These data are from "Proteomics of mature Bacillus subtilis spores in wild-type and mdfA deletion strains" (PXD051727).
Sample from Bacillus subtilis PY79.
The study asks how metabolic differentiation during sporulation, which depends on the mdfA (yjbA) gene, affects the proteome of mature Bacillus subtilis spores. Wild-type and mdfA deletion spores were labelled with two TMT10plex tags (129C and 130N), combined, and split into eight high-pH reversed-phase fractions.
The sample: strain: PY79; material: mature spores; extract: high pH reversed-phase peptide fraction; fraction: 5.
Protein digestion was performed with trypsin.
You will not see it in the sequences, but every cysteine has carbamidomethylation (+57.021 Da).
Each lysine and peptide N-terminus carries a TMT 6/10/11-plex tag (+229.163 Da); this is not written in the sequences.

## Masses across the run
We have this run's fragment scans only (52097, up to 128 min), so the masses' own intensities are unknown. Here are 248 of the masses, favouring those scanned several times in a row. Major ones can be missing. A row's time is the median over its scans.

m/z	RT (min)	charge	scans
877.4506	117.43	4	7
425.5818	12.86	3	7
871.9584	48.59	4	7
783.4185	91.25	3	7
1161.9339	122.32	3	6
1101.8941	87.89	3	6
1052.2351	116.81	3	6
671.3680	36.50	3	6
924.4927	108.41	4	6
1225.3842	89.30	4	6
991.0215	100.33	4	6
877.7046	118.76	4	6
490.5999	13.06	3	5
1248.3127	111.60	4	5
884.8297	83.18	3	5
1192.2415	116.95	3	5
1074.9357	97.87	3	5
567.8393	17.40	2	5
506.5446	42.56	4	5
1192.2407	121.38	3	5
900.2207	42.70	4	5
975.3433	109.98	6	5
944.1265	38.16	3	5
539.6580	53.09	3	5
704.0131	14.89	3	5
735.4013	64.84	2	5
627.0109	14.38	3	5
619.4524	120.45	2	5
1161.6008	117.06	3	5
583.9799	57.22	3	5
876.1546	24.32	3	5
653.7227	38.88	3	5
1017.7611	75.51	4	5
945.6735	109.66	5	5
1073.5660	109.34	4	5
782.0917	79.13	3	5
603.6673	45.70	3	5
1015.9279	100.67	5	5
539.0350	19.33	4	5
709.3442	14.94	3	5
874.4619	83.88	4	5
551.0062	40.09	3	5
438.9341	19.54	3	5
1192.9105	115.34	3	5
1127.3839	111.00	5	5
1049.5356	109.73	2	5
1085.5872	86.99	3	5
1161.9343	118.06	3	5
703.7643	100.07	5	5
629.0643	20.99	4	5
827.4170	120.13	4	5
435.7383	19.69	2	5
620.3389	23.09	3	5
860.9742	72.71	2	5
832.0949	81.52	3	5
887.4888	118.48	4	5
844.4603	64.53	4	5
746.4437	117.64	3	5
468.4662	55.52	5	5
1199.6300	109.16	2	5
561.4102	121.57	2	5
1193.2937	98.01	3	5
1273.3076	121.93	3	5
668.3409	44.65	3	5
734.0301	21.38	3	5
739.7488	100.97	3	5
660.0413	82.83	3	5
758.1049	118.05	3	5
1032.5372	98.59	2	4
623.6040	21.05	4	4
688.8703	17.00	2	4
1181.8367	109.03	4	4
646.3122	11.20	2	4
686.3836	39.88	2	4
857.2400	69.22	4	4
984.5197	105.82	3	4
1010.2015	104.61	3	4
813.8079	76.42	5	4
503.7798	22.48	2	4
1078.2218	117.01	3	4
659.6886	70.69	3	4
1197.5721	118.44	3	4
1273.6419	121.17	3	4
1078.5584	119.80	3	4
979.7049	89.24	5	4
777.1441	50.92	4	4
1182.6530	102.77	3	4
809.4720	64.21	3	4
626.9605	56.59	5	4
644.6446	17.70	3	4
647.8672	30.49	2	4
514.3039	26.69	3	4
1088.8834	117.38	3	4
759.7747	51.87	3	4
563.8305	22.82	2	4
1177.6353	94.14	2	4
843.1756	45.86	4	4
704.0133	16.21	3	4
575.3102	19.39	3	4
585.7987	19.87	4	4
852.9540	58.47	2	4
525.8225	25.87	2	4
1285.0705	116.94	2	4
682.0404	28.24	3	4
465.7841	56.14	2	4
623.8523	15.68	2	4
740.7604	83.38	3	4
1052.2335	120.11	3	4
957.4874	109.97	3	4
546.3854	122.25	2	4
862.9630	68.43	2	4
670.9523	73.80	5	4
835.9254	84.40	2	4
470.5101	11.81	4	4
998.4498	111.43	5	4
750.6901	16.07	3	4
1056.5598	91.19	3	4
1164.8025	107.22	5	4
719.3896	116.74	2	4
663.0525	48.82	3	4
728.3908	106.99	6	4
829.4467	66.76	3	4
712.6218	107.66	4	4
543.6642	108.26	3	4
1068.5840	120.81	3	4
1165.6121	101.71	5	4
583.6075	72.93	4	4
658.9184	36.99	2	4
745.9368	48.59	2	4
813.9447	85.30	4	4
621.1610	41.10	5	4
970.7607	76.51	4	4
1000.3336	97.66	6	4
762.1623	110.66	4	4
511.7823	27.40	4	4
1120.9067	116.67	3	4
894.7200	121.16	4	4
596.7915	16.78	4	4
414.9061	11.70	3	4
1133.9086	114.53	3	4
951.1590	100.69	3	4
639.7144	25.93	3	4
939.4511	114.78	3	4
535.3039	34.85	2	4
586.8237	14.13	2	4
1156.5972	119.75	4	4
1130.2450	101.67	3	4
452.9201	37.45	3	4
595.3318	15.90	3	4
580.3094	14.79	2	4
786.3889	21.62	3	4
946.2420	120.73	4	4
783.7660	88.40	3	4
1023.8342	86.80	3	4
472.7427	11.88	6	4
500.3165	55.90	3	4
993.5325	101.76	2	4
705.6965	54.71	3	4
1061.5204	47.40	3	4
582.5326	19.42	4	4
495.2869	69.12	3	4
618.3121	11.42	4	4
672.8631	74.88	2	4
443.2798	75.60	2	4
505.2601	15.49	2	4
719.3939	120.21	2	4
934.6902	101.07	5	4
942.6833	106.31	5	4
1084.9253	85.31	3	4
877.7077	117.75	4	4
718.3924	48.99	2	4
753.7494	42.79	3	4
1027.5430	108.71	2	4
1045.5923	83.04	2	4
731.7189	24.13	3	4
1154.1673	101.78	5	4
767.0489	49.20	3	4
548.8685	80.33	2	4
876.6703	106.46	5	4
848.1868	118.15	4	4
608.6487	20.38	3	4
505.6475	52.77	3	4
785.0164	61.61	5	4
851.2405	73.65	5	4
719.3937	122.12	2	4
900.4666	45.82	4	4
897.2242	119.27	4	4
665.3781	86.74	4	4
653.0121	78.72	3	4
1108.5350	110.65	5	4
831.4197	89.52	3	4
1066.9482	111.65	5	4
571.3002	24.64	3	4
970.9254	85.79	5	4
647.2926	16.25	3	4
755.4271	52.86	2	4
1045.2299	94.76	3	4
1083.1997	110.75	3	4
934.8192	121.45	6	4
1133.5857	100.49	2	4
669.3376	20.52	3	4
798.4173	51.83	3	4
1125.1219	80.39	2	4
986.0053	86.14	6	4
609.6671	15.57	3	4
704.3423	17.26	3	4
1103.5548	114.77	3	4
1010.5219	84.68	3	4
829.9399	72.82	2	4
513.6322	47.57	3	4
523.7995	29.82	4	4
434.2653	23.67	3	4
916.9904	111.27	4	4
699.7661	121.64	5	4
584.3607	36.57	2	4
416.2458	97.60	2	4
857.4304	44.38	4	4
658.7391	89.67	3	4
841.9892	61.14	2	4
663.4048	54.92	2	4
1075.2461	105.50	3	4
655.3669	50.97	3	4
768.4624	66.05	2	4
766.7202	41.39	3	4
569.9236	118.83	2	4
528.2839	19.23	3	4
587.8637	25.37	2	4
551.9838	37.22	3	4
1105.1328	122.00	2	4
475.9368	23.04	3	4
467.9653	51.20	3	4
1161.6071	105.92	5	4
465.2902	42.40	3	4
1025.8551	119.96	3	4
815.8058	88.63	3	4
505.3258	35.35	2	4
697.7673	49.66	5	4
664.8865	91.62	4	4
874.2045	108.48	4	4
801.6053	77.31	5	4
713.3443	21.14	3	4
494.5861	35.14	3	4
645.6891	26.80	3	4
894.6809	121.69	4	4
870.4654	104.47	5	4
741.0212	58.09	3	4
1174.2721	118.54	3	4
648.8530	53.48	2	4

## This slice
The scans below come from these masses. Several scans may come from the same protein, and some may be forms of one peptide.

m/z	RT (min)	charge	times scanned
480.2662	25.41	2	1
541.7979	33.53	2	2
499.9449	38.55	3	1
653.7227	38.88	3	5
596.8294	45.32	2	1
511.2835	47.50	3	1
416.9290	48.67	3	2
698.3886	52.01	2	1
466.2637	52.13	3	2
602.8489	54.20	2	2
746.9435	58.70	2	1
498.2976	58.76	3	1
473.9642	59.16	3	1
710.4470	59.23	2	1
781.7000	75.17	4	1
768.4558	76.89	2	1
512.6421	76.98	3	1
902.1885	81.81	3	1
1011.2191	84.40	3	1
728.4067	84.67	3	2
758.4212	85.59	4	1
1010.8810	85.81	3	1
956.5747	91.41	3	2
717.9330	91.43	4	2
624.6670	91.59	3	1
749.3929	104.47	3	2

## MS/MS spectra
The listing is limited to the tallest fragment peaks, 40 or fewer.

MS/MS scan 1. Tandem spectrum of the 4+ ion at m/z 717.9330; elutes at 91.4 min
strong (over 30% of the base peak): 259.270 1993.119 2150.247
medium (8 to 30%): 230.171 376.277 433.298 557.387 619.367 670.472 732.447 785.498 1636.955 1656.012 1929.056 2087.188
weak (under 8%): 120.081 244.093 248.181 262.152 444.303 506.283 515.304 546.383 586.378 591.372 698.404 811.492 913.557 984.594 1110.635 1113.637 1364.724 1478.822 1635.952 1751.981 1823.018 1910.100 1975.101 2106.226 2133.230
Assignments:
* 376.28 = y(1) +K
* 433.30 = y(2) +G
* 546.38 = y(3) +I
* 732.45 = y(5) +GE
* 1656.01 = y(11)
* 444.30 = b(2) +TL
* 557.39 = b(3) +I
* 670.47 = b(4) +L
* 785.50 = b(5) +D
* 913.56 = b(6) +Q
* 984.59 = b(7) +A
* 1113.64 = b(8) +E
* 1910.10 = b(13)
* 698.40 = int PKEN
* 811.49 = int PKENL
* 230.17 = whole tag
Rank 1: TLILDQAEVPKENLLGEIGK picked at isotope +1
ID confidence: 99%
From: Probable acyl-CoA dehydrogenase (fadE, O32176)

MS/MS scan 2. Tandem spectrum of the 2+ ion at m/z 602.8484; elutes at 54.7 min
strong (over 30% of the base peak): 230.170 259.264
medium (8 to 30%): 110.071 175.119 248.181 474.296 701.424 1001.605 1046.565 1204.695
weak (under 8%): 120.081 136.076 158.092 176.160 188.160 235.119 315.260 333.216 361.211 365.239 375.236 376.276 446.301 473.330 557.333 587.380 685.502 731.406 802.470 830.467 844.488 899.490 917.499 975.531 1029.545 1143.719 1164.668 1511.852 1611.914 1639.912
Assignments:
* 175.12 = y(1) +R
* 375.24 = y(3) +SL
* 731.41 = y(6) +LNE
* 844.49 = y(7) +I
* 361.21 = b(1) +M
* 474.30 = b(2) +I
* 587.38 = b(3) +L
* 701.42 = b(4) +N
* 830.47 = b(5) +E
* 917.50 = b(6) +S
* 158.09 = y(1)-17
* 899.49 = b(6)-18
* 333.22 = a(1)
* 446.30 = a(2)
* 802.47 = a(5)
* 1204.70 = precursor
* 230.17 = whole tag
Rank 1: MILNESLR
ID confidence: 99%
From: Bifunctional cytochrome P450/NADPH--P450 reductase 1 (cypD, O08394)

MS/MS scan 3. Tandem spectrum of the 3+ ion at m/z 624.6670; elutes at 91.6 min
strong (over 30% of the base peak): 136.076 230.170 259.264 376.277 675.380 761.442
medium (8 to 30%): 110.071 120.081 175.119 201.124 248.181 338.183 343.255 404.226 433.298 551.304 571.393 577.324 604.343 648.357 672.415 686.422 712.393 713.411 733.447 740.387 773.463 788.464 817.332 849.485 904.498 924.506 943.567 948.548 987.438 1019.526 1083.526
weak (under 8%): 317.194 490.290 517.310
Assignments:
* 175.12 = y(1) +R
* 338.18 = y(2) +Y
* 343.26 = b(1) +L
* 672.42 = b(4) +TLD
* 773.46 = b(5) +T
* 943.57 = b(7) +IG
* 120.08 = F immonium
* 136.08 = Y immonium
* 230.17 = whole tag
Rank 1: LTLDTIGLCGFNYR
ID confidence: 90%
From: Bifunctional cytochrome P450/NADPH--P450 reductase 1 (cypD, O08394) (or a close relative)
Looks chimeric with: LM[Oxidation]SYIDDIASISAAR/3 at m/z 624.33, with y(3) 317.19, y(4) 404.23, b(2) 490.29, y(5) 517.31, b(3) 577.32, y(6) 604.34, y(7) 675.38, b(4) 740.39, y(8) 788.46, b(7) 1083.53

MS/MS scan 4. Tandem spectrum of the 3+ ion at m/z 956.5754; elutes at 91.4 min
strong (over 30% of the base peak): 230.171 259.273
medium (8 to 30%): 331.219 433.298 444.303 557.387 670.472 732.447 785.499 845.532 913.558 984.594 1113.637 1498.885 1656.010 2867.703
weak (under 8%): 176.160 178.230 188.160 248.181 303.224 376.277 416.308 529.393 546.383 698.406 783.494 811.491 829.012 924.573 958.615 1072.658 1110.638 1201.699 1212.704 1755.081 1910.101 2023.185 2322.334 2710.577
Assignments:
* 376.28 = y(1) +K
* 433.30 = y(2) +G
* 546.38 = y(3) +I
* 732.45 = y(5) +GE
* 845.53 = y(6) +L
* 958.62 = y(7) +L
* 1072.66 = y(8) +N
* 1201.70 = y(9) +E
* 1656.01 = y(11) +PK
* 1755.08 = y(12) +V
* 331.22 = b(1) +T
* 444.30 = b(2) +L
* 557.39 = b(3) +I
* 670.47 = b(4) +L
* 785.50 = b(5) +D
* 913.56 = b(6) +Q
* 984.59 = b(7) +A
* 1113.64 = b(8) +E
* 1212.70 = b(9) +V
* 1910.10 = b(13)
* 2023.19 = b(14) +L
* 2322.33 = b(17) +LGE
* 303.22 = a(1)
* 416.31 = a(2)
* 529.39 = a(3)
* 2867.70 = precursor
* 698.41 = int PKEN
* 811.49 = int PKENL
* 924.57 = int PKENLL
* 230.17 = whole tag
Rank 1: TLILDQAEVPKENLLGEIGK
ID confidence: 99%
From: Probable acyl-CoA dehydrogenase (fadE, O32176)

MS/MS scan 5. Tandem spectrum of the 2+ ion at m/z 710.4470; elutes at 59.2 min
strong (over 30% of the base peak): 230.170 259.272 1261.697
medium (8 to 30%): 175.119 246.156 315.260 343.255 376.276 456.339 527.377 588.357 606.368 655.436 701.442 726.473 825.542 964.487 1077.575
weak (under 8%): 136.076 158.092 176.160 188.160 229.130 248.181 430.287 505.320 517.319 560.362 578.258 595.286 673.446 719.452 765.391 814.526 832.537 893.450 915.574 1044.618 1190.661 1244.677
Assignments:
* 376.28 = y(1) +K
* 505.32 = y(2) +E
* 606.37 = y(3) +T
* 719.45 = y(4) +I
* 832.54 = y(5) +L
* 343.26 = b(1) +I
* 430.29 = b(2) +S
* 517.32 = b(3) +S
* 588.36 = b(4) +A
* 701.44 = b(5) +L
* 814.53 = b(6) +I
* 915.57 = b(7) +T
* 1044.62 = b(8) +E
* 315.26 = a(1)
* 560.36 = a(4)
* 673.45 = a(5)
* 230.17 = whole tag
Rank 1: ISSALITEK
ID confidence: 99%
From: Probable acyl-CoA dehydrogenase (fadE, O32176)
Looks chimeric with: LLAQAVYGEAR/2 at m/z 710.41, with y(1) 175.12, y(2) 246.16, b(2) 456.34, b(3) 527.38, y(5) 595.29, b(4) 655.44, b(5) 726.47, y(7) 765.39, b(6) 825.54, y(8) 893.45, y(9) 964.49, y(10) 1077.58

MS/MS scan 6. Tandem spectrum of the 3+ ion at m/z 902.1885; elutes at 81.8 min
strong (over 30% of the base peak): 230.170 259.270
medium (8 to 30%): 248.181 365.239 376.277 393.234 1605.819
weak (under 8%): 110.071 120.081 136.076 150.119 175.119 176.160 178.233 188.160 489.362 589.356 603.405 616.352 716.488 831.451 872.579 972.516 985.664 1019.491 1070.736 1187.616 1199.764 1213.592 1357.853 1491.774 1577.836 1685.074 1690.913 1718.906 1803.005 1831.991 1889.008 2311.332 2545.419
Assignments:
* 376.28 = y(1) +K
* 489.36 = y(2) +I
* 603.41 = y(3) +N
* 716.49 = y(4) +I
* 872.58 = y(6) +GV
* 985.66 = y(7) +I
* 1685.07 = y(11)
* 2311.33 = y(17)
* 393.23 = b(1) +Y
* 589.36 = b(3) +PV
* 1019.49 = b(7)
* 1491.77 = b(9) +KD
* 1605.82 = b(10) +N
* 1718.91 = b(11) +I
* 1831.99 = b(12) +I
* 1889.01 = b(13) +G
* 365.24 = a(1)
* 1690.91 = a(11)
* 136.08 = Y immonium
* 230.17 = whole tag
Rank 1: YPVEEGDKDNIIGVINIK picked at isotope +1
ID confidence: 99%
From: UPF0053 protein YhdP (yhdP, O07585)

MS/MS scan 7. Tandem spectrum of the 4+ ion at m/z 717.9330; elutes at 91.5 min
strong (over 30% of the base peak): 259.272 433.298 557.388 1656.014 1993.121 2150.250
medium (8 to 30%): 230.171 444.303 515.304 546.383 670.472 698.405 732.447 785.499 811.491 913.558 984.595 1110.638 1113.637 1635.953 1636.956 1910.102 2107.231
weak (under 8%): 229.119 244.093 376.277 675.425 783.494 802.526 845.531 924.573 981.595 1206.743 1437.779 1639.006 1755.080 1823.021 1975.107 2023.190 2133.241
Assignments:
* 376.28 = y(1) +K
* 433.30 = y(2) +G
* 546.38 = y(3) +I
* 675.43 = y(4) +E
* 732.45 = y(5) +G
* 845.53 = y(6) +L
* 1656.01 = y(11)
* 1755.08 = y(12) +V
* 444.30 = b(2) +TL
* 557.39 = b(3) +I
* 670.47 = b(4) +L
* 785.50 = b(5) +D
* 913.56 = b(6) +Q
* 984.60 = b(7) +A
* 1113.64 = b(8) +E
* 1910.10 = b(13)
* 2023.19 = b(14) +L
* 229.12 = int LD
* 244.09 = int DQ
* 698.41 = int PKEN
* 811.49 = int PKENL
* 924.57 = int PKENLL
* 230.17 = whole tag
Rank 1: TLILDQAEVPKENLLGEIGK picked at isotope +1
ID confidence: 99%
From: Probable acyl-CoA dehydrogenase (fadE, O32176)

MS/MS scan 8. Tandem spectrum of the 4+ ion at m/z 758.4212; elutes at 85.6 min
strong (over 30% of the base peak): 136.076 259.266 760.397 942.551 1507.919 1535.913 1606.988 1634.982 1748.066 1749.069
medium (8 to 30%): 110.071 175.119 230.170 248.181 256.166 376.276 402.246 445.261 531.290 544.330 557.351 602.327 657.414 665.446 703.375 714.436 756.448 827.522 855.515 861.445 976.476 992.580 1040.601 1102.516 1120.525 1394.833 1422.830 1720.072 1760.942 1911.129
Assignments:
* 175.12 = y(1) +R
* 402.25 = y(4) +GVA
* 531.29 = y(5) +E
* 602.33 = y(6) +A
* 703.38 = y(7) +T
* 760.40 = y(8) +G
* 861.45 = y(9) +T
* 976.48 = y(10) +D
* 1120.53 = y(12) +GS
* 445.26 = b(3) +GAS
* 544.33 = b(4) +V
* 657.41 = b(5) +I
* 714.44 = b(6) +G
* 827.52 = b(7) +L
* 942.55 = b(8) +N[Deamidated]
* 1422.83 = b(12)
* 1535.91 = b(13) +L
* 1634.98 = b(14) +V
* 1748.07 = b(15) +L
* 1911.13 = b(16) +Y
* 1102.52 = y(12)-18
* 1394.83 = a(12)
* 1507.92 = a(13)
* 1606.99 = a(14)
* 1720.07 = a(15)
* 136.08 = Y immonium
* 230.17 = whole tag
* 1749.07 = b(15) isotope
Rank 1: GASVIGLN[Deamidated]NRPLLVLYGSDTGTAEGVAR
ID confidence: 95%
From: Bifunctional cytochrome P450/NADPH--P450 reductase 1 (cypD, O08394)

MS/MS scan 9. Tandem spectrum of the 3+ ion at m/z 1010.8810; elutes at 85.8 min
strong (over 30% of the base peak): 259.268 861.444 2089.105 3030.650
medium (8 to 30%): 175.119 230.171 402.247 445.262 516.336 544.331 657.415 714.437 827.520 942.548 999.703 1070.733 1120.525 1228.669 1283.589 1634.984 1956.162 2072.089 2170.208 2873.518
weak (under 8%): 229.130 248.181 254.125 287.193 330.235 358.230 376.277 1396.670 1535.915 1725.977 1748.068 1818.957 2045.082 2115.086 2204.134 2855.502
The same neutral mass as scan 8, in a different charge state and at about the same time. The peaks in common include that scan's b(8), b(13), b(14), b(15), y(1), y(4), y(9) and y(12).
Assignments:
* 175.12 = y(1) +R
* 402.25 = y(4) +GVA
* 861.44 = y(9)
* 1120.53 = y(12) +GSD
* 1283.59 = y(13) +Y
* 1396.67 = y(14) +L
* 1818.96 = y(18)
* 2089.11 = y(20) +NR
* 2204.13 = y(21) +N[Deamidated]
* 287.19 = b(1) +G
* 358.23 = b(2) +A
* 445.26 = b(3) +S
* 544.33 = b(4) +V
* 657.42 = b(5) +I
* 714.44 = b(6) +G
* 827.52 = b(7) +L
* 942.55 = b(8) +N[Deamidated]
* 1535.92 = b(13)
* 1634.98 = b(14) +V
* 1748.07 = b(15) +L
* 2170.21 = b(19)
* 229.13 = y(2)-17
* 2072.09 = y(20)-17
* 330.24 = a(2)
* 516.34 = a(4)
* 3030.65 = precursor
* 230.17 = whole tag
Rank 1: GASVIGLN[Deamidated]NRPLLVLYGSDTGTAEGVAR
ID confidence: 99%
From: Bifunctional cytochrome P450/NADPH--P450 reductase 1 (cypD, O08394)

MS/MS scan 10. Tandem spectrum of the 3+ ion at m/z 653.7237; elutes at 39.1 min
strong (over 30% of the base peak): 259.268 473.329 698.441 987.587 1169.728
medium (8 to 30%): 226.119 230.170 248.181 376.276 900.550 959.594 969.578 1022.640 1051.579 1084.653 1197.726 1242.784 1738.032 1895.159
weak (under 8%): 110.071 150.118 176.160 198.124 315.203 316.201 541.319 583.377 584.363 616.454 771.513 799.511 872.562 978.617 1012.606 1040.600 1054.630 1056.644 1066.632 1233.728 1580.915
Assignments:
* 376.28 = y(1) +K
* 473.33 = y(2) +P
* 698.44 = y(4) +PQ
* 1051.58 = b(5)
* 583.38 = y(3)-18
* 584.36 = y(3)-17
* 799.51 = b(3)-64
* 900.55 = b(4)-64
* 987.59 = b(5)-64
* 1197.73 = b(7)-64
* 230.17 = whole tag
Rank 1: M[Oxidation]KETSPIPQPK
ID confidence: 90%
From: Bifunctional cytochrome P450/NADPH--P450 reductase 1 (cypD, O08394)

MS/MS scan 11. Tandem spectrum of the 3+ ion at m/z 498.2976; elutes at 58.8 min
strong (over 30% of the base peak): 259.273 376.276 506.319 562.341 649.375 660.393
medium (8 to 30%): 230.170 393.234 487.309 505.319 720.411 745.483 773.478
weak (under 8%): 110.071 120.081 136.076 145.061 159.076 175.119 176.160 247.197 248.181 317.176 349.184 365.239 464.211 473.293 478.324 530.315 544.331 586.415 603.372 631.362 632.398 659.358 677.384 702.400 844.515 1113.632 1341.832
Assignments:
* 376.28 = y(1) +K
* 505.32 = y(2) +E
* 562.34 = y(3) +G
* 649.38 = y(4) +S
* 720.41 = y(5) +A
* 393.23 = b(1) +Y
* 506.32 = b(2) +L
* 603.37 = b(3) +P
* 660.39 = b(4) +G
* 773.48 = b(5) +L
* 844.52 = b(6) +A
* 487.31 = y(2)-18
* 544.33 = y(3)-18
* 631.36 = y(4)-18
* 702.40 = y(5)-18
* 365.24 = a(1)
* 478.32 = a(2)
* 632.40 = a(4)
* 745.48 = a(5)
* 145.06 = int SG
* 159.08 = int AS
* 136.08 = Y immonium
* 230.17 = whole tag
Rank 1: YLPGLASGEK
ID confidence: 99%
From: Probable acyl-CoA dehydrogenase (fadE, O32176)
Looks chimeric with: SVGGFYWDSSR/3 at m/z 497.25, with y(1) 175.12, y(3) 349.18, y(4) 464.21, b(3) 473.29, b(4) 530.32, b(5) 677.38

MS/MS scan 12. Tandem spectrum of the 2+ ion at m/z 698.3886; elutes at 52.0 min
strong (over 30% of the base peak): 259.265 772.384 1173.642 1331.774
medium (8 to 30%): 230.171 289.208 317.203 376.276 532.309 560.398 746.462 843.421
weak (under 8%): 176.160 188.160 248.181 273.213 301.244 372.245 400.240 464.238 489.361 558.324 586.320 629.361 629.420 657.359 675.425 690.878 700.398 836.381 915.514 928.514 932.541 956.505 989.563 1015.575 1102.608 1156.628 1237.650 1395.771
Assignments:
* 376.28 = y(1) +K
* 489.36 = y(2) +I
* 560.40 = y(3) +A
* 675.43 = y(4) +D
* 746.46 = y(5) +A
* 932.54 = y(6) +W
* 317.20 = b(1) +S
* 464.24 = b(2) +M[Oxidation]
* 836.38 = b(5) +WAD
* 915.51 = y(6)-17
* 1015.58 = y(7)-64
* 400.24 = b(2)-64
* 586.32 = b(3)-64
* 657.36 = b(4)-64
* 772.38 = b(5)-64
* 843.42 = b(6)-64
* 956.51 = b(7)-64
* 289.21 = a(1)
* 1395.77 = precursor
* 230.17 = whole tag
Rank 1: SM[Oxidation]WADAIK
ID confidence: 99%
From: Bifunctional cytochrome P450/NADPH--P450 reductase 1 (cypD, O08394)

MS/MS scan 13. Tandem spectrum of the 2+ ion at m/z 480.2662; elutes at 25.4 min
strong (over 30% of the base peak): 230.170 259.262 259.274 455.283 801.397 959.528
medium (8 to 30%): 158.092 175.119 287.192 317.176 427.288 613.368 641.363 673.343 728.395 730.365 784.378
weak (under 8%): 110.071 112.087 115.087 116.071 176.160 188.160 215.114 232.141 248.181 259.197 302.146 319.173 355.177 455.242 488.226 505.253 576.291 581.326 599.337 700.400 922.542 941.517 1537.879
Assignments:
* 175.12 = y(1) +R
* 232.14 = y(2) +G
* 319.17 = y(3) +S
* 505.25 = y(4) +W
* 576.29 = y(5) +A
* 673.34 = y(6) +P
* 287.19 = b(1) +G
* 455.28 = b(3) +PA
* 641.36 = b(4) +W
* 728.40 = b(5) +S
* 158.09 = y(1)-17
* 215.11 = y(2)-17
* 302.15 = y(3)-17
* 488.23 = y(4)-17
* 259.20 = a(1)
* 427.29 = a(3)
* 613.37 = a(4)
* 700.40 = a(5)
* 959.53 = precursor
* 355.18 = int PAW
* 112.09 = R-17 immonium
* 230.17 = whole tag
Rank 1: GPAWSGR
ID confidence: 99%
From: Bifunctional cytochrome P450/NADPH--P450 reductase 1 (cypD, O08394)

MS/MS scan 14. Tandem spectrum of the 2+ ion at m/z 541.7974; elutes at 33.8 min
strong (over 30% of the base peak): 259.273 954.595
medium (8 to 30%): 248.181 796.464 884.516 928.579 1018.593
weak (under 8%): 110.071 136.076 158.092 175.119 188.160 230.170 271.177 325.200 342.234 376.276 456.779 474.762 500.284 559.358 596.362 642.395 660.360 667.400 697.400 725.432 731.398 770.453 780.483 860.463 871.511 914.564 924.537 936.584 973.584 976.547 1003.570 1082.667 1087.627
Assignments:
* 175.12 = y(1) +R
* 559.36 = y(5)
* 158.09 = y(1)-17
* 271.18 = y(2)-17
* 642.40 = y(6)-64
* 660.36 = b(4)-64
* 731.40 = b(5)-64
* 230.17 = whole tag
Rank 1: M[Oxidation]M[Oxidation]LSALR
ID confidence: 90%
From: Probable acyl-CoA dehydrogenase (fadE, O32176)

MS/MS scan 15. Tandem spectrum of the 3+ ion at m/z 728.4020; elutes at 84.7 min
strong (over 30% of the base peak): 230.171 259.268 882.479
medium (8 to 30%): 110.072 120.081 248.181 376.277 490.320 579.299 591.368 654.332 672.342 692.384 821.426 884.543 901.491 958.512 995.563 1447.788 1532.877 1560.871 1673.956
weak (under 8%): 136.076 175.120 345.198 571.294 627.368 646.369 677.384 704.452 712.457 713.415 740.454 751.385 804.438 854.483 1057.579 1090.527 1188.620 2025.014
Assignments:
* 175.12 = y(1) +R
* 646.37 = y(6)
* 804.44 = y(8) +GT
* 901.49 = y(9) +P
* 958.51 = y(10) +G
* 1057.58 = y(11) +V
* 1188.62 = y(12) +M
* 345.20 = b(1) +D
* 571.29 = b(3) +PE
* 672.34 = b(4) +T
* 882.48 = b(6) +PI
* 995.56 = b(7) +I
* 654.33 = b(4)-18
* 751.39 = b(5)-18
* 854.48 = a(6)
* 120.08 = F immonium
* 230.17 = whole tag
Rank 1: DPETPIIMVGPGTGVAPFR
ID confidence: 90%
From: Bifunctional cytochrome P450/NADPH--P450 reductase 1 (cypD, O08394) (or a close relative)

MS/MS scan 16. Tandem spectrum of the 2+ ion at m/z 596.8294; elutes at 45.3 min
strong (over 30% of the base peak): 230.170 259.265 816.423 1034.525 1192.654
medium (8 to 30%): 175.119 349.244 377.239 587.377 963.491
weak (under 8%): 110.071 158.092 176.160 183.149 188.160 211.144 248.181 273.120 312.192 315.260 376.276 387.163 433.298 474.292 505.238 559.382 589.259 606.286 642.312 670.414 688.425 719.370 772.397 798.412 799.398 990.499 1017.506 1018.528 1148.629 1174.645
Assignments:
* 175.12 = y(1) +R
* 505.24 = y(4) +TND
* 606.29 = y(5) +T
* 719.37 = y(6) +I
* 816.42 = y(7) +P
* 377.24 = b(1) +F
* 474.29 = b(2) +P
* 587.38 = b(3) +I
* 688.43 = b(4) +T
* 158.09 = y(1)-17
* 273.12 = y(2)-17
* 387.16 = y(3)-17
* 589.26 = y(5)-17
* 798.41 = y(7)-18
* 799.40 = y(7)-17
* 670.41 = b(4)-18
* 349.24 = a(1)
* 559.38 = a(3)
* 1192.65 = precursor
* 312.19 = int PIT
* 642.31 = int PITTND
* 230.17 = whole tag
Rank 1: FPITTNDR
ID confidence: 99%
From: Bifunctional cytochrome P450/NADPH--P450 reductase 1 (cypD, O08394)

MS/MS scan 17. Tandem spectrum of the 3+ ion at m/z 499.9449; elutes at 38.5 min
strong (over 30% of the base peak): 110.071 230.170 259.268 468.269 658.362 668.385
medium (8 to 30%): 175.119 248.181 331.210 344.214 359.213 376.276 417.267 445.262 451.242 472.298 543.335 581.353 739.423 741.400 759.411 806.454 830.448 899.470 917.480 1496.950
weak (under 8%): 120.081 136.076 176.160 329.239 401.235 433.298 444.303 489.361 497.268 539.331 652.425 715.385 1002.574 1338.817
Assignments:
* 175.12 = y(1) +R
* 331.21 = y(3) +GV
* 468.27 = y(4) +H
* 581.35 = y(5) +L
* 668.39 = y(6) +S
* 739.42 = y(7) +A
* 359.21 = b(1) +E
* 472.30 = b(2) +L
* 543.34 = b(3) +A
* 658.36 = b(4) +D
* 759.41 = b(5) +T
* 830.45 = b(6) +A
* 917.48 = b(7) +S
* 451.24 = y(4)-17
* 741.40 = b(5)-18
* 899.47 = b(7)-18
* 444.30 = a(2)
* 110.07 = H immonium
* 230.17 = whole tag
Rank 1: ELADTASLHGVR
ID confidence: 99%
From: Bifunctional cytochrome P450/NADPH--P450 reductase 1 (cypD, O08394)

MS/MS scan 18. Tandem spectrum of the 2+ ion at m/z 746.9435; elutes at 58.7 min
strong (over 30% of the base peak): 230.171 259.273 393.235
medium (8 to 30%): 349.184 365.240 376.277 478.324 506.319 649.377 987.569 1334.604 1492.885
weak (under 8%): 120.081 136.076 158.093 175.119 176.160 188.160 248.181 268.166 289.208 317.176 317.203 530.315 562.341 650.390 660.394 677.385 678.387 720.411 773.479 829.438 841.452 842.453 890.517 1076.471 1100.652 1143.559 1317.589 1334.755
The same neutral mass as scan 11, at another charge and at about the same time. Shared peaks include scan 11's b(1), b(2), b(4), b(5), y(1), y(3), y(4) and y(5).
Assignments:
* 376.28 = y(1) +K
* 562.34 = y(3) +GE
* 649.38 = y(4) +S
* 720.41 = y(5) +A
* 890.52 = y(7) +GL
* 987.57 = y(8) +P
* 1100.65 = y(9) +L
* 393.24 = b(1) +Y
* 506.32 = b(2) +L
* 660.39 = b(4) +PG
* 773.48 = b(5) +L
* 365.24 = a(1)
* 478.32 = a(2)
* 1492.89 = precursor
* 268.17 = int LPG
* 136.08 = Y immonium
* 230.17 = whole tag
Rank 1: YLPGLASGEK
ID confidence: 99%
From: Probable acyl-CoA dehydrogenase (fadE, O32176)

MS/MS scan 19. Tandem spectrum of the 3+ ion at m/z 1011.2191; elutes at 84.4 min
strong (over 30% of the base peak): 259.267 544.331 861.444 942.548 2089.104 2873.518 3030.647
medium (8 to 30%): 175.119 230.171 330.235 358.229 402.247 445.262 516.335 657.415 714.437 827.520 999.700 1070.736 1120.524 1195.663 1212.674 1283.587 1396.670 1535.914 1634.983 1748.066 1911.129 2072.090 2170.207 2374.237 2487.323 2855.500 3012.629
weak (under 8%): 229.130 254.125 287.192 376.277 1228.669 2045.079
Assignments:
* 175.12 = y(1) +R
* 402.25 = y(4) +GVA
* 861.44 = y(9)
* 1120.52 = y(12) +GSD
* 1283.59 = y(13) +Y
* 1396.67 = y(14) +L
* 2089.10 = y(20)
* 2374.24 = y(23) +GLN[Deamidated]
* 2487.32 = y(24) +I
* 287.19 = b(1) +G
* 358.23 = b(2) +A
* 445.26 = b(3) +S
* 544.33 = b(4) +V
* 657.42 = b(5) +I
* 714.44 = b(6) +G
* 827.52 = b(7) +L
* 942.55 = b(8) +N[Deamidated]
* 1535.91 = b(13)
* 1634.98 = b(14) +V
* 1748.07 = b(15) +L
* 1911.13 = b(16) +Y
* 2170.21 = b(19) +GSD
* 229.13 = y(2)-17
* 2072.09 = y(20)-17
* 1195.66 = b(10)-17
* 330.24 = a(2)
* 516.34 = a(4)
* 3030.65 = precursor
* 230.17 = whole tag
Rank 1: GASVIGLN[Deamidated]NRPLLVLYGSDTGTAEGVAR picked at isotope +1
ID confidence: 90%
From: Bifunctional cytochrome P450/NADPH--P450 reductase 1 (cypD, O08394)

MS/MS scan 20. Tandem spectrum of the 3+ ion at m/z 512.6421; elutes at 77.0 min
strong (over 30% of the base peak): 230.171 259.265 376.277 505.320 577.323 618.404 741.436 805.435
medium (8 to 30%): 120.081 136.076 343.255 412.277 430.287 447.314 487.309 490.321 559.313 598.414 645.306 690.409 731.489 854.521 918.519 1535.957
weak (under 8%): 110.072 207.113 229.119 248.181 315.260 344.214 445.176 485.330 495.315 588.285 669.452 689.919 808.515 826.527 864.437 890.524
Assignments:
* 376.28 = y(1) +K
* 505.32 = y(2) +E
* 618.40 = y(3) +L
* 731.49 = y(4) +L
* 343.26 = b(1) +I
* 430.29 = b(2) +S
* 577.32 = b(3) +M[Oxidation]
* 690.41 = b(4) +L
* 805.44 = b(5) +D
* 918.52 = b(6) +L
* 487.31 = y(2)-18
* 412.28 = b(2)-18
* 559.31 = b(3)-18
* 741.44 = b(5)-64
* 854.52 = b(6)-64
* 315.26 = a(1)
* 890.52 = a(6)
* 229.12 = int LD
* 230.17 = whole tag
Rank 1: ISM[Oxidation]LDLLEK
ID confidence: 99%
From: Bifunctional cytochrome P450/NADPH--P450 reductase 1 (cypD, O08394)

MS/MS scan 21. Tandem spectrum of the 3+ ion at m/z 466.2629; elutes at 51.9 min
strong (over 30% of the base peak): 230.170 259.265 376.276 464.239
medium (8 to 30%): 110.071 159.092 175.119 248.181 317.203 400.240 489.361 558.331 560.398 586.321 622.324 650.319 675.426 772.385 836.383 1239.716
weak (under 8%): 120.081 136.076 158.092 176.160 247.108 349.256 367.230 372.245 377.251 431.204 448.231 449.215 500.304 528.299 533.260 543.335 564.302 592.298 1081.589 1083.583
Assignments:
* 376.28 = y(1) +K
* 489.36 = y(2) +I
* 560.40 = y(3) +A
* 675.43 = y(4) +D
* 317.20 = b(1) +S
* 464.24 = b(2) +M[Oxidation]
* 650.32 = b(3) +W
* 836.38 = b(5) +AD
* 400.24 = b(2)-64
* 586.32 = b(3)-64
* 772.39 = b(5)-64
* 622.32 = a(3)
* 159.09 = W immonium
* 230.17 = whole tag
Rank 1: SM[Oxidation]WADAIK picked at isotope +1
ID confidence: 99%
From: Bifunctional cytochrome P450/NADPH--P450 reductase 1 (cypD, O08394)

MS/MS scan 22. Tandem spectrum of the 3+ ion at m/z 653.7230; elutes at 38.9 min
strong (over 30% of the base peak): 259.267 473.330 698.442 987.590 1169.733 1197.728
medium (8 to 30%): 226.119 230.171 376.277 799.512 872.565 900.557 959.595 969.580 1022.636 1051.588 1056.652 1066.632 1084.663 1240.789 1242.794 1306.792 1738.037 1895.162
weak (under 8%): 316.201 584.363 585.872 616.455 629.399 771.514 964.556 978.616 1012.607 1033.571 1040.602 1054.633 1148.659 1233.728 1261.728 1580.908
Same precursor as scan 10 and at about the same time. The peaks in common include that scan's b(5), y(1), y(2) and y(4).
Assignments:
* 376.28 = y(1) +K
* 473.33 = y(2) +P
* 698.44 = y(4) +PQ
* 964.56 = b(4)
* 1051.59 = b(5) +S
* 1261.73 = b(7) +PI
* 584.36 = y(3)-17
* 799.51 = b(3)-64
* 900.56 = b(4)-64
* 987.59 = b(5)-64
* 1033.57 = b(5)-18
* 1197.73 = b(7)-64
* 1233.73 = a(7)
* 230.17 = whole tag
Rank 1: M[Oxidation]KETSPIPQPK
ID confidence: 99%
From: Bifunctional cytochrome P450/NADPH--P450 reductase 1 (cypD, O08394)

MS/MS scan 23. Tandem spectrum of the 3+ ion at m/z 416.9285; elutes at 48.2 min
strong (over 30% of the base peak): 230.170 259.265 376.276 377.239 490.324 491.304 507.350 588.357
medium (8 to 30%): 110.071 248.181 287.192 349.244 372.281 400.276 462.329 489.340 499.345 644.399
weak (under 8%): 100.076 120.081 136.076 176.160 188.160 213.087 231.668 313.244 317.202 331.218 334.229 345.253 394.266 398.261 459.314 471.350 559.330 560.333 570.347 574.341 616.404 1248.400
Assignments: none
Rank 1: not identified

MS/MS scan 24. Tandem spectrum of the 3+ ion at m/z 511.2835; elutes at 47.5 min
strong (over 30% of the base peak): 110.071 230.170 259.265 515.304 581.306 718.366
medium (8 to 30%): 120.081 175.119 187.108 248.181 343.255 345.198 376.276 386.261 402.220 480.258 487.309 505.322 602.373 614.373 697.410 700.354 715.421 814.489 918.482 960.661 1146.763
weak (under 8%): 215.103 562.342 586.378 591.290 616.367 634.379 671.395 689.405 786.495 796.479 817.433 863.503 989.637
Assignments:
* 175.12 = y(1) +R
* 480.26 = y(4) +AFS
* 581.31 = y(5) +T
* 718.37 = y(6) +H
* 817.43 = y(7) +V
* 918.48 = y(8) +T
* 345.20 = b(1) +D
* 402.22 = b(2) +G
* 515.30 = b(3) +I
* 614.37 = b(4) +V
* 715.42 = b(5) +T
* 814.49 = b(6) +V
* 700.35 = y(6)-18
* 697.41 = b(5)-18
* 796.48 = b(6)-18
* 487.31 = a(3)
* 586.38 = a(4)
* 786.50 = a(6)
* 110.07 = H immonium
* 120.08 = F immonium
* 230.17 = whole tag
Rank 1: DGIVTVHTAFSR
ID confidence: 99%
From: Bifunctional cytochrome P450/NADPH--P450 reductase 1 (cypD, O08394)

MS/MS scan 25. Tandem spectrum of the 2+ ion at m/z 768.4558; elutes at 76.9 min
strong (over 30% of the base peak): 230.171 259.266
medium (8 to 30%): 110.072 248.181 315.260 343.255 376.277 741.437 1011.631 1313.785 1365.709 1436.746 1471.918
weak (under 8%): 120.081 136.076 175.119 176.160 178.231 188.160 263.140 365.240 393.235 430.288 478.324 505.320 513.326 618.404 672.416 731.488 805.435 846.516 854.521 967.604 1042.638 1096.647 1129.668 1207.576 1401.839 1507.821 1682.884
Same neutral mass as scan 20, at another charge and at about the same time. Shared peaks include that scan's b(1), b(2), b(5), y(1), y(2), y(3) and y(4).
Assignments:
* 376.28 = y(1) +K
* 505.32 = y(2) +E
* 618.40 = y(3) +L
* 731.49 = y(4) +L
* 846.52 = y(5) +D
* 343.26 = b(1) +I
* 430.29 = b(2) +S
* 805.44 = b(5) +M[Oxidation]LD
* 1042.64 = y(7)-64
* 1129.67 = y(8)-64
* 513.33 = b(3)-64
* 741.44 = b(5)-64
* 854.52 = b(6)-64
* 967.60 = b(7)-64
* 1096.65 = b(8)-64
* 315.26 = a(1)
* 230.17 = whole tag
Rank 1: ISM[Oxidation]LDLLEK
ID confidence: 90%
From: Bifunctional cytochrome P450/NADPH--P450 reductase 1 (cypD, O08394)

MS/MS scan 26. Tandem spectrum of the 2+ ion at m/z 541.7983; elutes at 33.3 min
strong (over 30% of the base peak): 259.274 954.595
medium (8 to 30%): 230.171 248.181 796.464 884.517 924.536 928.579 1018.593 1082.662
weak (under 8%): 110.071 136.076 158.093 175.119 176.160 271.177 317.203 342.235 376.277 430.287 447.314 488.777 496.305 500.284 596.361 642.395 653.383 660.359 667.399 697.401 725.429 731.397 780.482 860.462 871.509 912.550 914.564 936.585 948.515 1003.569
Assignments:
* 175.12 = y(1) +R
* 158.09 = y(1)-17
* 271.18 = y(2)-17
* 642.40 = y(6)-64
* 660.36 = b(4)-64
* 731.40 = b(5)-64
* 230.17 = whole tag
Rank 1: M[Oxidation]M[Oxidation]LSALR
ID confidence: 60%
From: Probable acyl-CoA dehydrogenase (fadE, O32176), if the peptide is right

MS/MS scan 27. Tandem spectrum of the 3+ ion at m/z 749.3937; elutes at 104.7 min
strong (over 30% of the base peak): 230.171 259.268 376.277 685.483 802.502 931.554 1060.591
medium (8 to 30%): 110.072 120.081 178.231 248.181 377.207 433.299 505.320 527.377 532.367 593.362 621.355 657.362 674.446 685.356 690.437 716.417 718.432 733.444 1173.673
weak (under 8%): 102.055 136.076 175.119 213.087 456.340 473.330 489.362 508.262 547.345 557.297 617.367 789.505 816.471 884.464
Assignments:
* 175.12 = y(1) +R
* 508.26 = b(2) +YD
* 621.36 = b(3) +I
* 102.06 = E immonium
* 120.08 = F immonium
* 136.08 = Y immonium
* 230.17 = whole tag
Rank 1: YDIQTM[Oxidation]FSLVDSIIAER
ID confidence: 45%
Competing matches: IIFTPFCTEDRQGYLR picked at isotope +1 10%
From: Bifunctional cytochrome P450/NADPH--P450 reductase 1 (cypD, O08394), if the peptide is right

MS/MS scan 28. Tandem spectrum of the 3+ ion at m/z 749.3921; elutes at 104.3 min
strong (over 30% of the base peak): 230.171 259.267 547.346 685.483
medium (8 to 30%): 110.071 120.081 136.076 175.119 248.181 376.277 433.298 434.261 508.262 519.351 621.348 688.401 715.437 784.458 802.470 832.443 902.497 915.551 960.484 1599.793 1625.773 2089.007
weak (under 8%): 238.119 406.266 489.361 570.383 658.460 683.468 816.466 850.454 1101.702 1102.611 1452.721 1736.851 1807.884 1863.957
Assignments:
* 175.12 = y(1) +R
* 688.40 = y(6)
* 902.50 = y(8) +VD
* 1102.61 = y(10) +SL
* 508.26 = b(2) +YD
* 621.35 = b(3) +I
* 850.45 = b(5) +QT
* 832.44 = b(5)-18
* 120.08 = F immonium
* 136.08 = Y immonium
* 230.17 = whole tag
Rank 1: YDIQTM[Oxidation]FSLVDSIIAER
ID confidence: 90%
From: Bifunctional cytochrome P450/NADPH--P450 reductase 1 (cypD, O08394)

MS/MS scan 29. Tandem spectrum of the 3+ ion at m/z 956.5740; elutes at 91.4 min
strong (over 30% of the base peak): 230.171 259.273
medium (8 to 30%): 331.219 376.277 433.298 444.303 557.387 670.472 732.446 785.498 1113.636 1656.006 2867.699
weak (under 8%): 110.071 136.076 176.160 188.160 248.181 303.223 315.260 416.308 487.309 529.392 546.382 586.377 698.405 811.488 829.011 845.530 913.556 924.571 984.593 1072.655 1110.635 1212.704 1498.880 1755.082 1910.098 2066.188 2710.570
Same precursor as scan 4 and at about the same time. Recurring here: that scan's y(1), y(2), y(3), y(5), y(6), y(8), y(11) and y(12).
Assignments:
* 376.28 = y(1) +K
* 433.30 = y(2) +G
* 546.38 = y(3) +I
* 732.45 = y(5) +GE
* 845.53 = y(6) +L
* 1072.66 = y(8) +NL
* 1656.01 = y(11) +PKE
* 1755.08 = y(12) +V
* 331.22 = b(1) +T
* 444.30 = b(2) +L
* 557.39 = b(3) +I
* 670.47 = b(4) +L
* 785.50 = b(5) +D
* 913.56 = b(6) +Q
* 984.59 = b(7) +A
* 1113.64 = b(8) +E
* 1212.70 = b(9) +V
* 1910.10 = b(13)
* 2066.19 = y(15)-17
* 303.22 = a(1)
* 416.31 = a(2)
* 529.39 = a(3)
* 2867.70 = precursor
* 487.31 = int KE
* 698.41 = int PKEN
* 811.49 = int PKENL
* 924.57 = int PKENLL
* 230.17 = whole tag
Rank 1: TLILDQAEVPKENLLGEIGK
ID confidence: 99%
From: Probable acyl-CoA dehydrogenase (fadE, O32176)

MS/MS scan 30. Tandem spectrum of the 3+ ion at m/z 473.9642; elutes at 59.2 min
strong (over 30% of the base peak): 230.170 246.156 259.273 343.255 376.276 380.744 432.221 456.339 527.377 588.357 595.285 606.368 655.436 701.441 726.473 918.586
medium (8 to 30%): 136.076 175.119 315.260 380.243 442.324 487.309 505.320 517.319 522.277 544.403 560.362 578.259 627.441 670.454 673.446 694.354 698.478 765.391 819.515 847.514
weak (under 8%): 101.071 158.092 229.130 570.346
Same neutral mass as scan 5, in a different charge state and at about the same time. Shared peaks include scan 5's b(1), b(3), b(4), b(5), y(1), y(2) and y(3).
Assignments:
* 376.28 = y(1) +K
* 505.32 = y(2) +E
* 606.37 = y(3) +T
* 343.26 = b(1) +I
* 517.32 = b(3) +SS
* 588.36 = b(4) +A
* 701.44 = b(5) +L
* 487.31 = y(2)-18
* 570.35 = b(4)-18
* 315.26 = a(1)
* 560.36 = a(4)
* 673.45 = a(5)
* 230.17 = whole tag
Rank 1: ISSALITEK
ID confidence: 99%
From: Probable acyl-CoA dehydrogenase (fadE, O32176)
Looks chimeric with: LLAQAVYGEAR/3 at m/z 473.94, with y(1) 175.12, y(2) 246.16, y(4) 432.22, b(2) 456.34, b(3) 527.38, y(5) 595.29, b(4) 655.44, y(6) 694.35, b(5) 726.47, y(7) 765.39

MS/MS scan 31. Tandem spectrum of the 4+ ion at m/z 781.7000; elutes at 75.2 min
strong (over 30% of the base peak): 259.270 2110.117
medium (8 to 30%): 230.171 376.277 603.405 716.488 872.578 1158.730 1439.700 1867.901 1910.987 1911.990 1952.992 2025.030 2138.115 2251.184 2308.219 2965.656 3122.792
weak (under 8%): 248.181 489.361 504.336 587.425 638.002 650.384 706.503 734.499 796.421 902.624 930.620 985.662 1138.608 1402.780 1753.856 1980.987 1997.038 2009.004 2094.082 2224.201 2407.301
Assignments:
* 376.28 = y(1) +K
* 489.36 = y(2) +I
* 603.41 = y(3) +N
* 716.49 = y(4) +I
* 872.58 = y(6) +GV
* 985.66 = y(7) +I
* 650.38 = b(3) +YTR
* 1138.61 = b(7)
* 1439.70 = b(10) +EGD
* 1911.99 = b(12) +KD
* 638.00 = b(12)^3
* 796.42 = b(4)-17
* 2009.00 = b(13)-17
* 230.17 = whole tag
Rank 1: YTRYPVEEGDKDNIIGVINIK
ID confidence: 99%
From: UPF0053 protein YhdP (yhdP, O07585)

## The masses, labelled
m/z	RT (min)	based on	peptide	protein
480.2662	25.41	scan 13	GPAWSGR	cypD
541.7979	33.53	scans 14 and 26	M[Oxidation]M[Oxidation]LSALR	fadE
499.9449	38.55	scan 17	ELADTASLHGVR	cypD
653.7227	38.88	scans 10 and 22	M[Oxidation]KETSPIPQPK	cypD
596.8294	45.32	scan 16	FPITTNDR	cypD
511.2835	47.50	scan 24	DGIVTVHTAFSR	cypD
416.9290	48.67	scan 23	unassigned	-
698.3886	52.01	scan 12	SM[Oxidation]WADAIK	cypD
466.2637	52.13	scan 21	SM[Oxidation]WADAIK picked at isotope +1	cypD
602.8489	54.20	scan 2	MILNESLR	cypD
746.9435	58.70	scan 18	YLPGLASGEK	fadE
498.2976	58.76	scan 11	YLPGLASGEK	fadE
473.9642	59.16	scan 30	ISSALITEK	fadE
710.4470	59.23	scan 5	ISSALITEK	fadE
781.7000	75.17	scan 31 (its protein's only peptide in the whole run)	YTRYPVEEGDKDNIIGVINIK	yhdP (rests on one peptide)
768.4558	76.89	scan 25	ISM[Oxidation]LDLLEK	cypD
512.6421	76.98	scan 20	ISM[Oxidation]LDLLEK	cypD
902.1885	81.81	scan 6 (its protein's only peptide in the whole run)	YPVEEGDKDNIIGVINIK picked at isotope +1	yhdP (rests on one peptide)
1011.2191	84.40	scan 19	GASVIGLN[Deamidated]NRPLLVLYGSDTGTAEGVAR picked at isotope +1	cypD
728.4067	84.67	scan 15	DPETPIIMVGPGTGVAPFR	cypD (or a close relative)
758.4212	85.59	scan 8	GASVIGLN[Deamidated]NRPLLVLYGSDTGTAEGVAR	cypD
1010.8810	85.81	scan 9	GASVIGLN[Deamidated]NRPLLVLYGSDTGTAEGVAR	cypD
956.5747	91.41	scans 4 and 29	TLILDQAEVPKENLLGEIGK	fadE
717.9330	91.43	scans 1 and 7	TLILDQAEVPKENLLGEIGK picked at isotope +1	fadE
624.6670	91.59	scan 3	LTLDTIGLCGFNYR	cypD (or a close relative)
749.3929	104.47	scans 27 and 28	YDIQTM[Oxidation]FSLVDSIIAER	cypD

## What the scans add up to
- Scans 1, 4, 5, 7, 11, 14, 18, 29 and 30: 4 peptides of Probable acyl-CoA dehydrogenase (fadE, O32176). These scans cover residues 93-101, 135-144, 234-253 and 559-565 of its 594 residues. Scan 26 may belong here too.
- Scans 2, 3, 8, 9, 10, 12, 13, 15, 16, 17, 19, 20, 21, 22, 24, 25 and 28: 12 peptides of Bifunctional cytochrome P450/NADPH--P450 reductase 1 (cypD, O08394). These scans cover residues 1-11, 150-163, 209-225, 319-326, 348-355, 482-521, 630-637, 811-819, 864-870, 906-924 and 967-978 of its 1061 residues. 2 of the peptides could also come from a close relative. Scan 27 may belong here too.
- Scans 6 and 31: 2 peptides of UPF0053 protein YhdP (yhdP, O07585). These scans cover residues 247-267 of its 444 residues.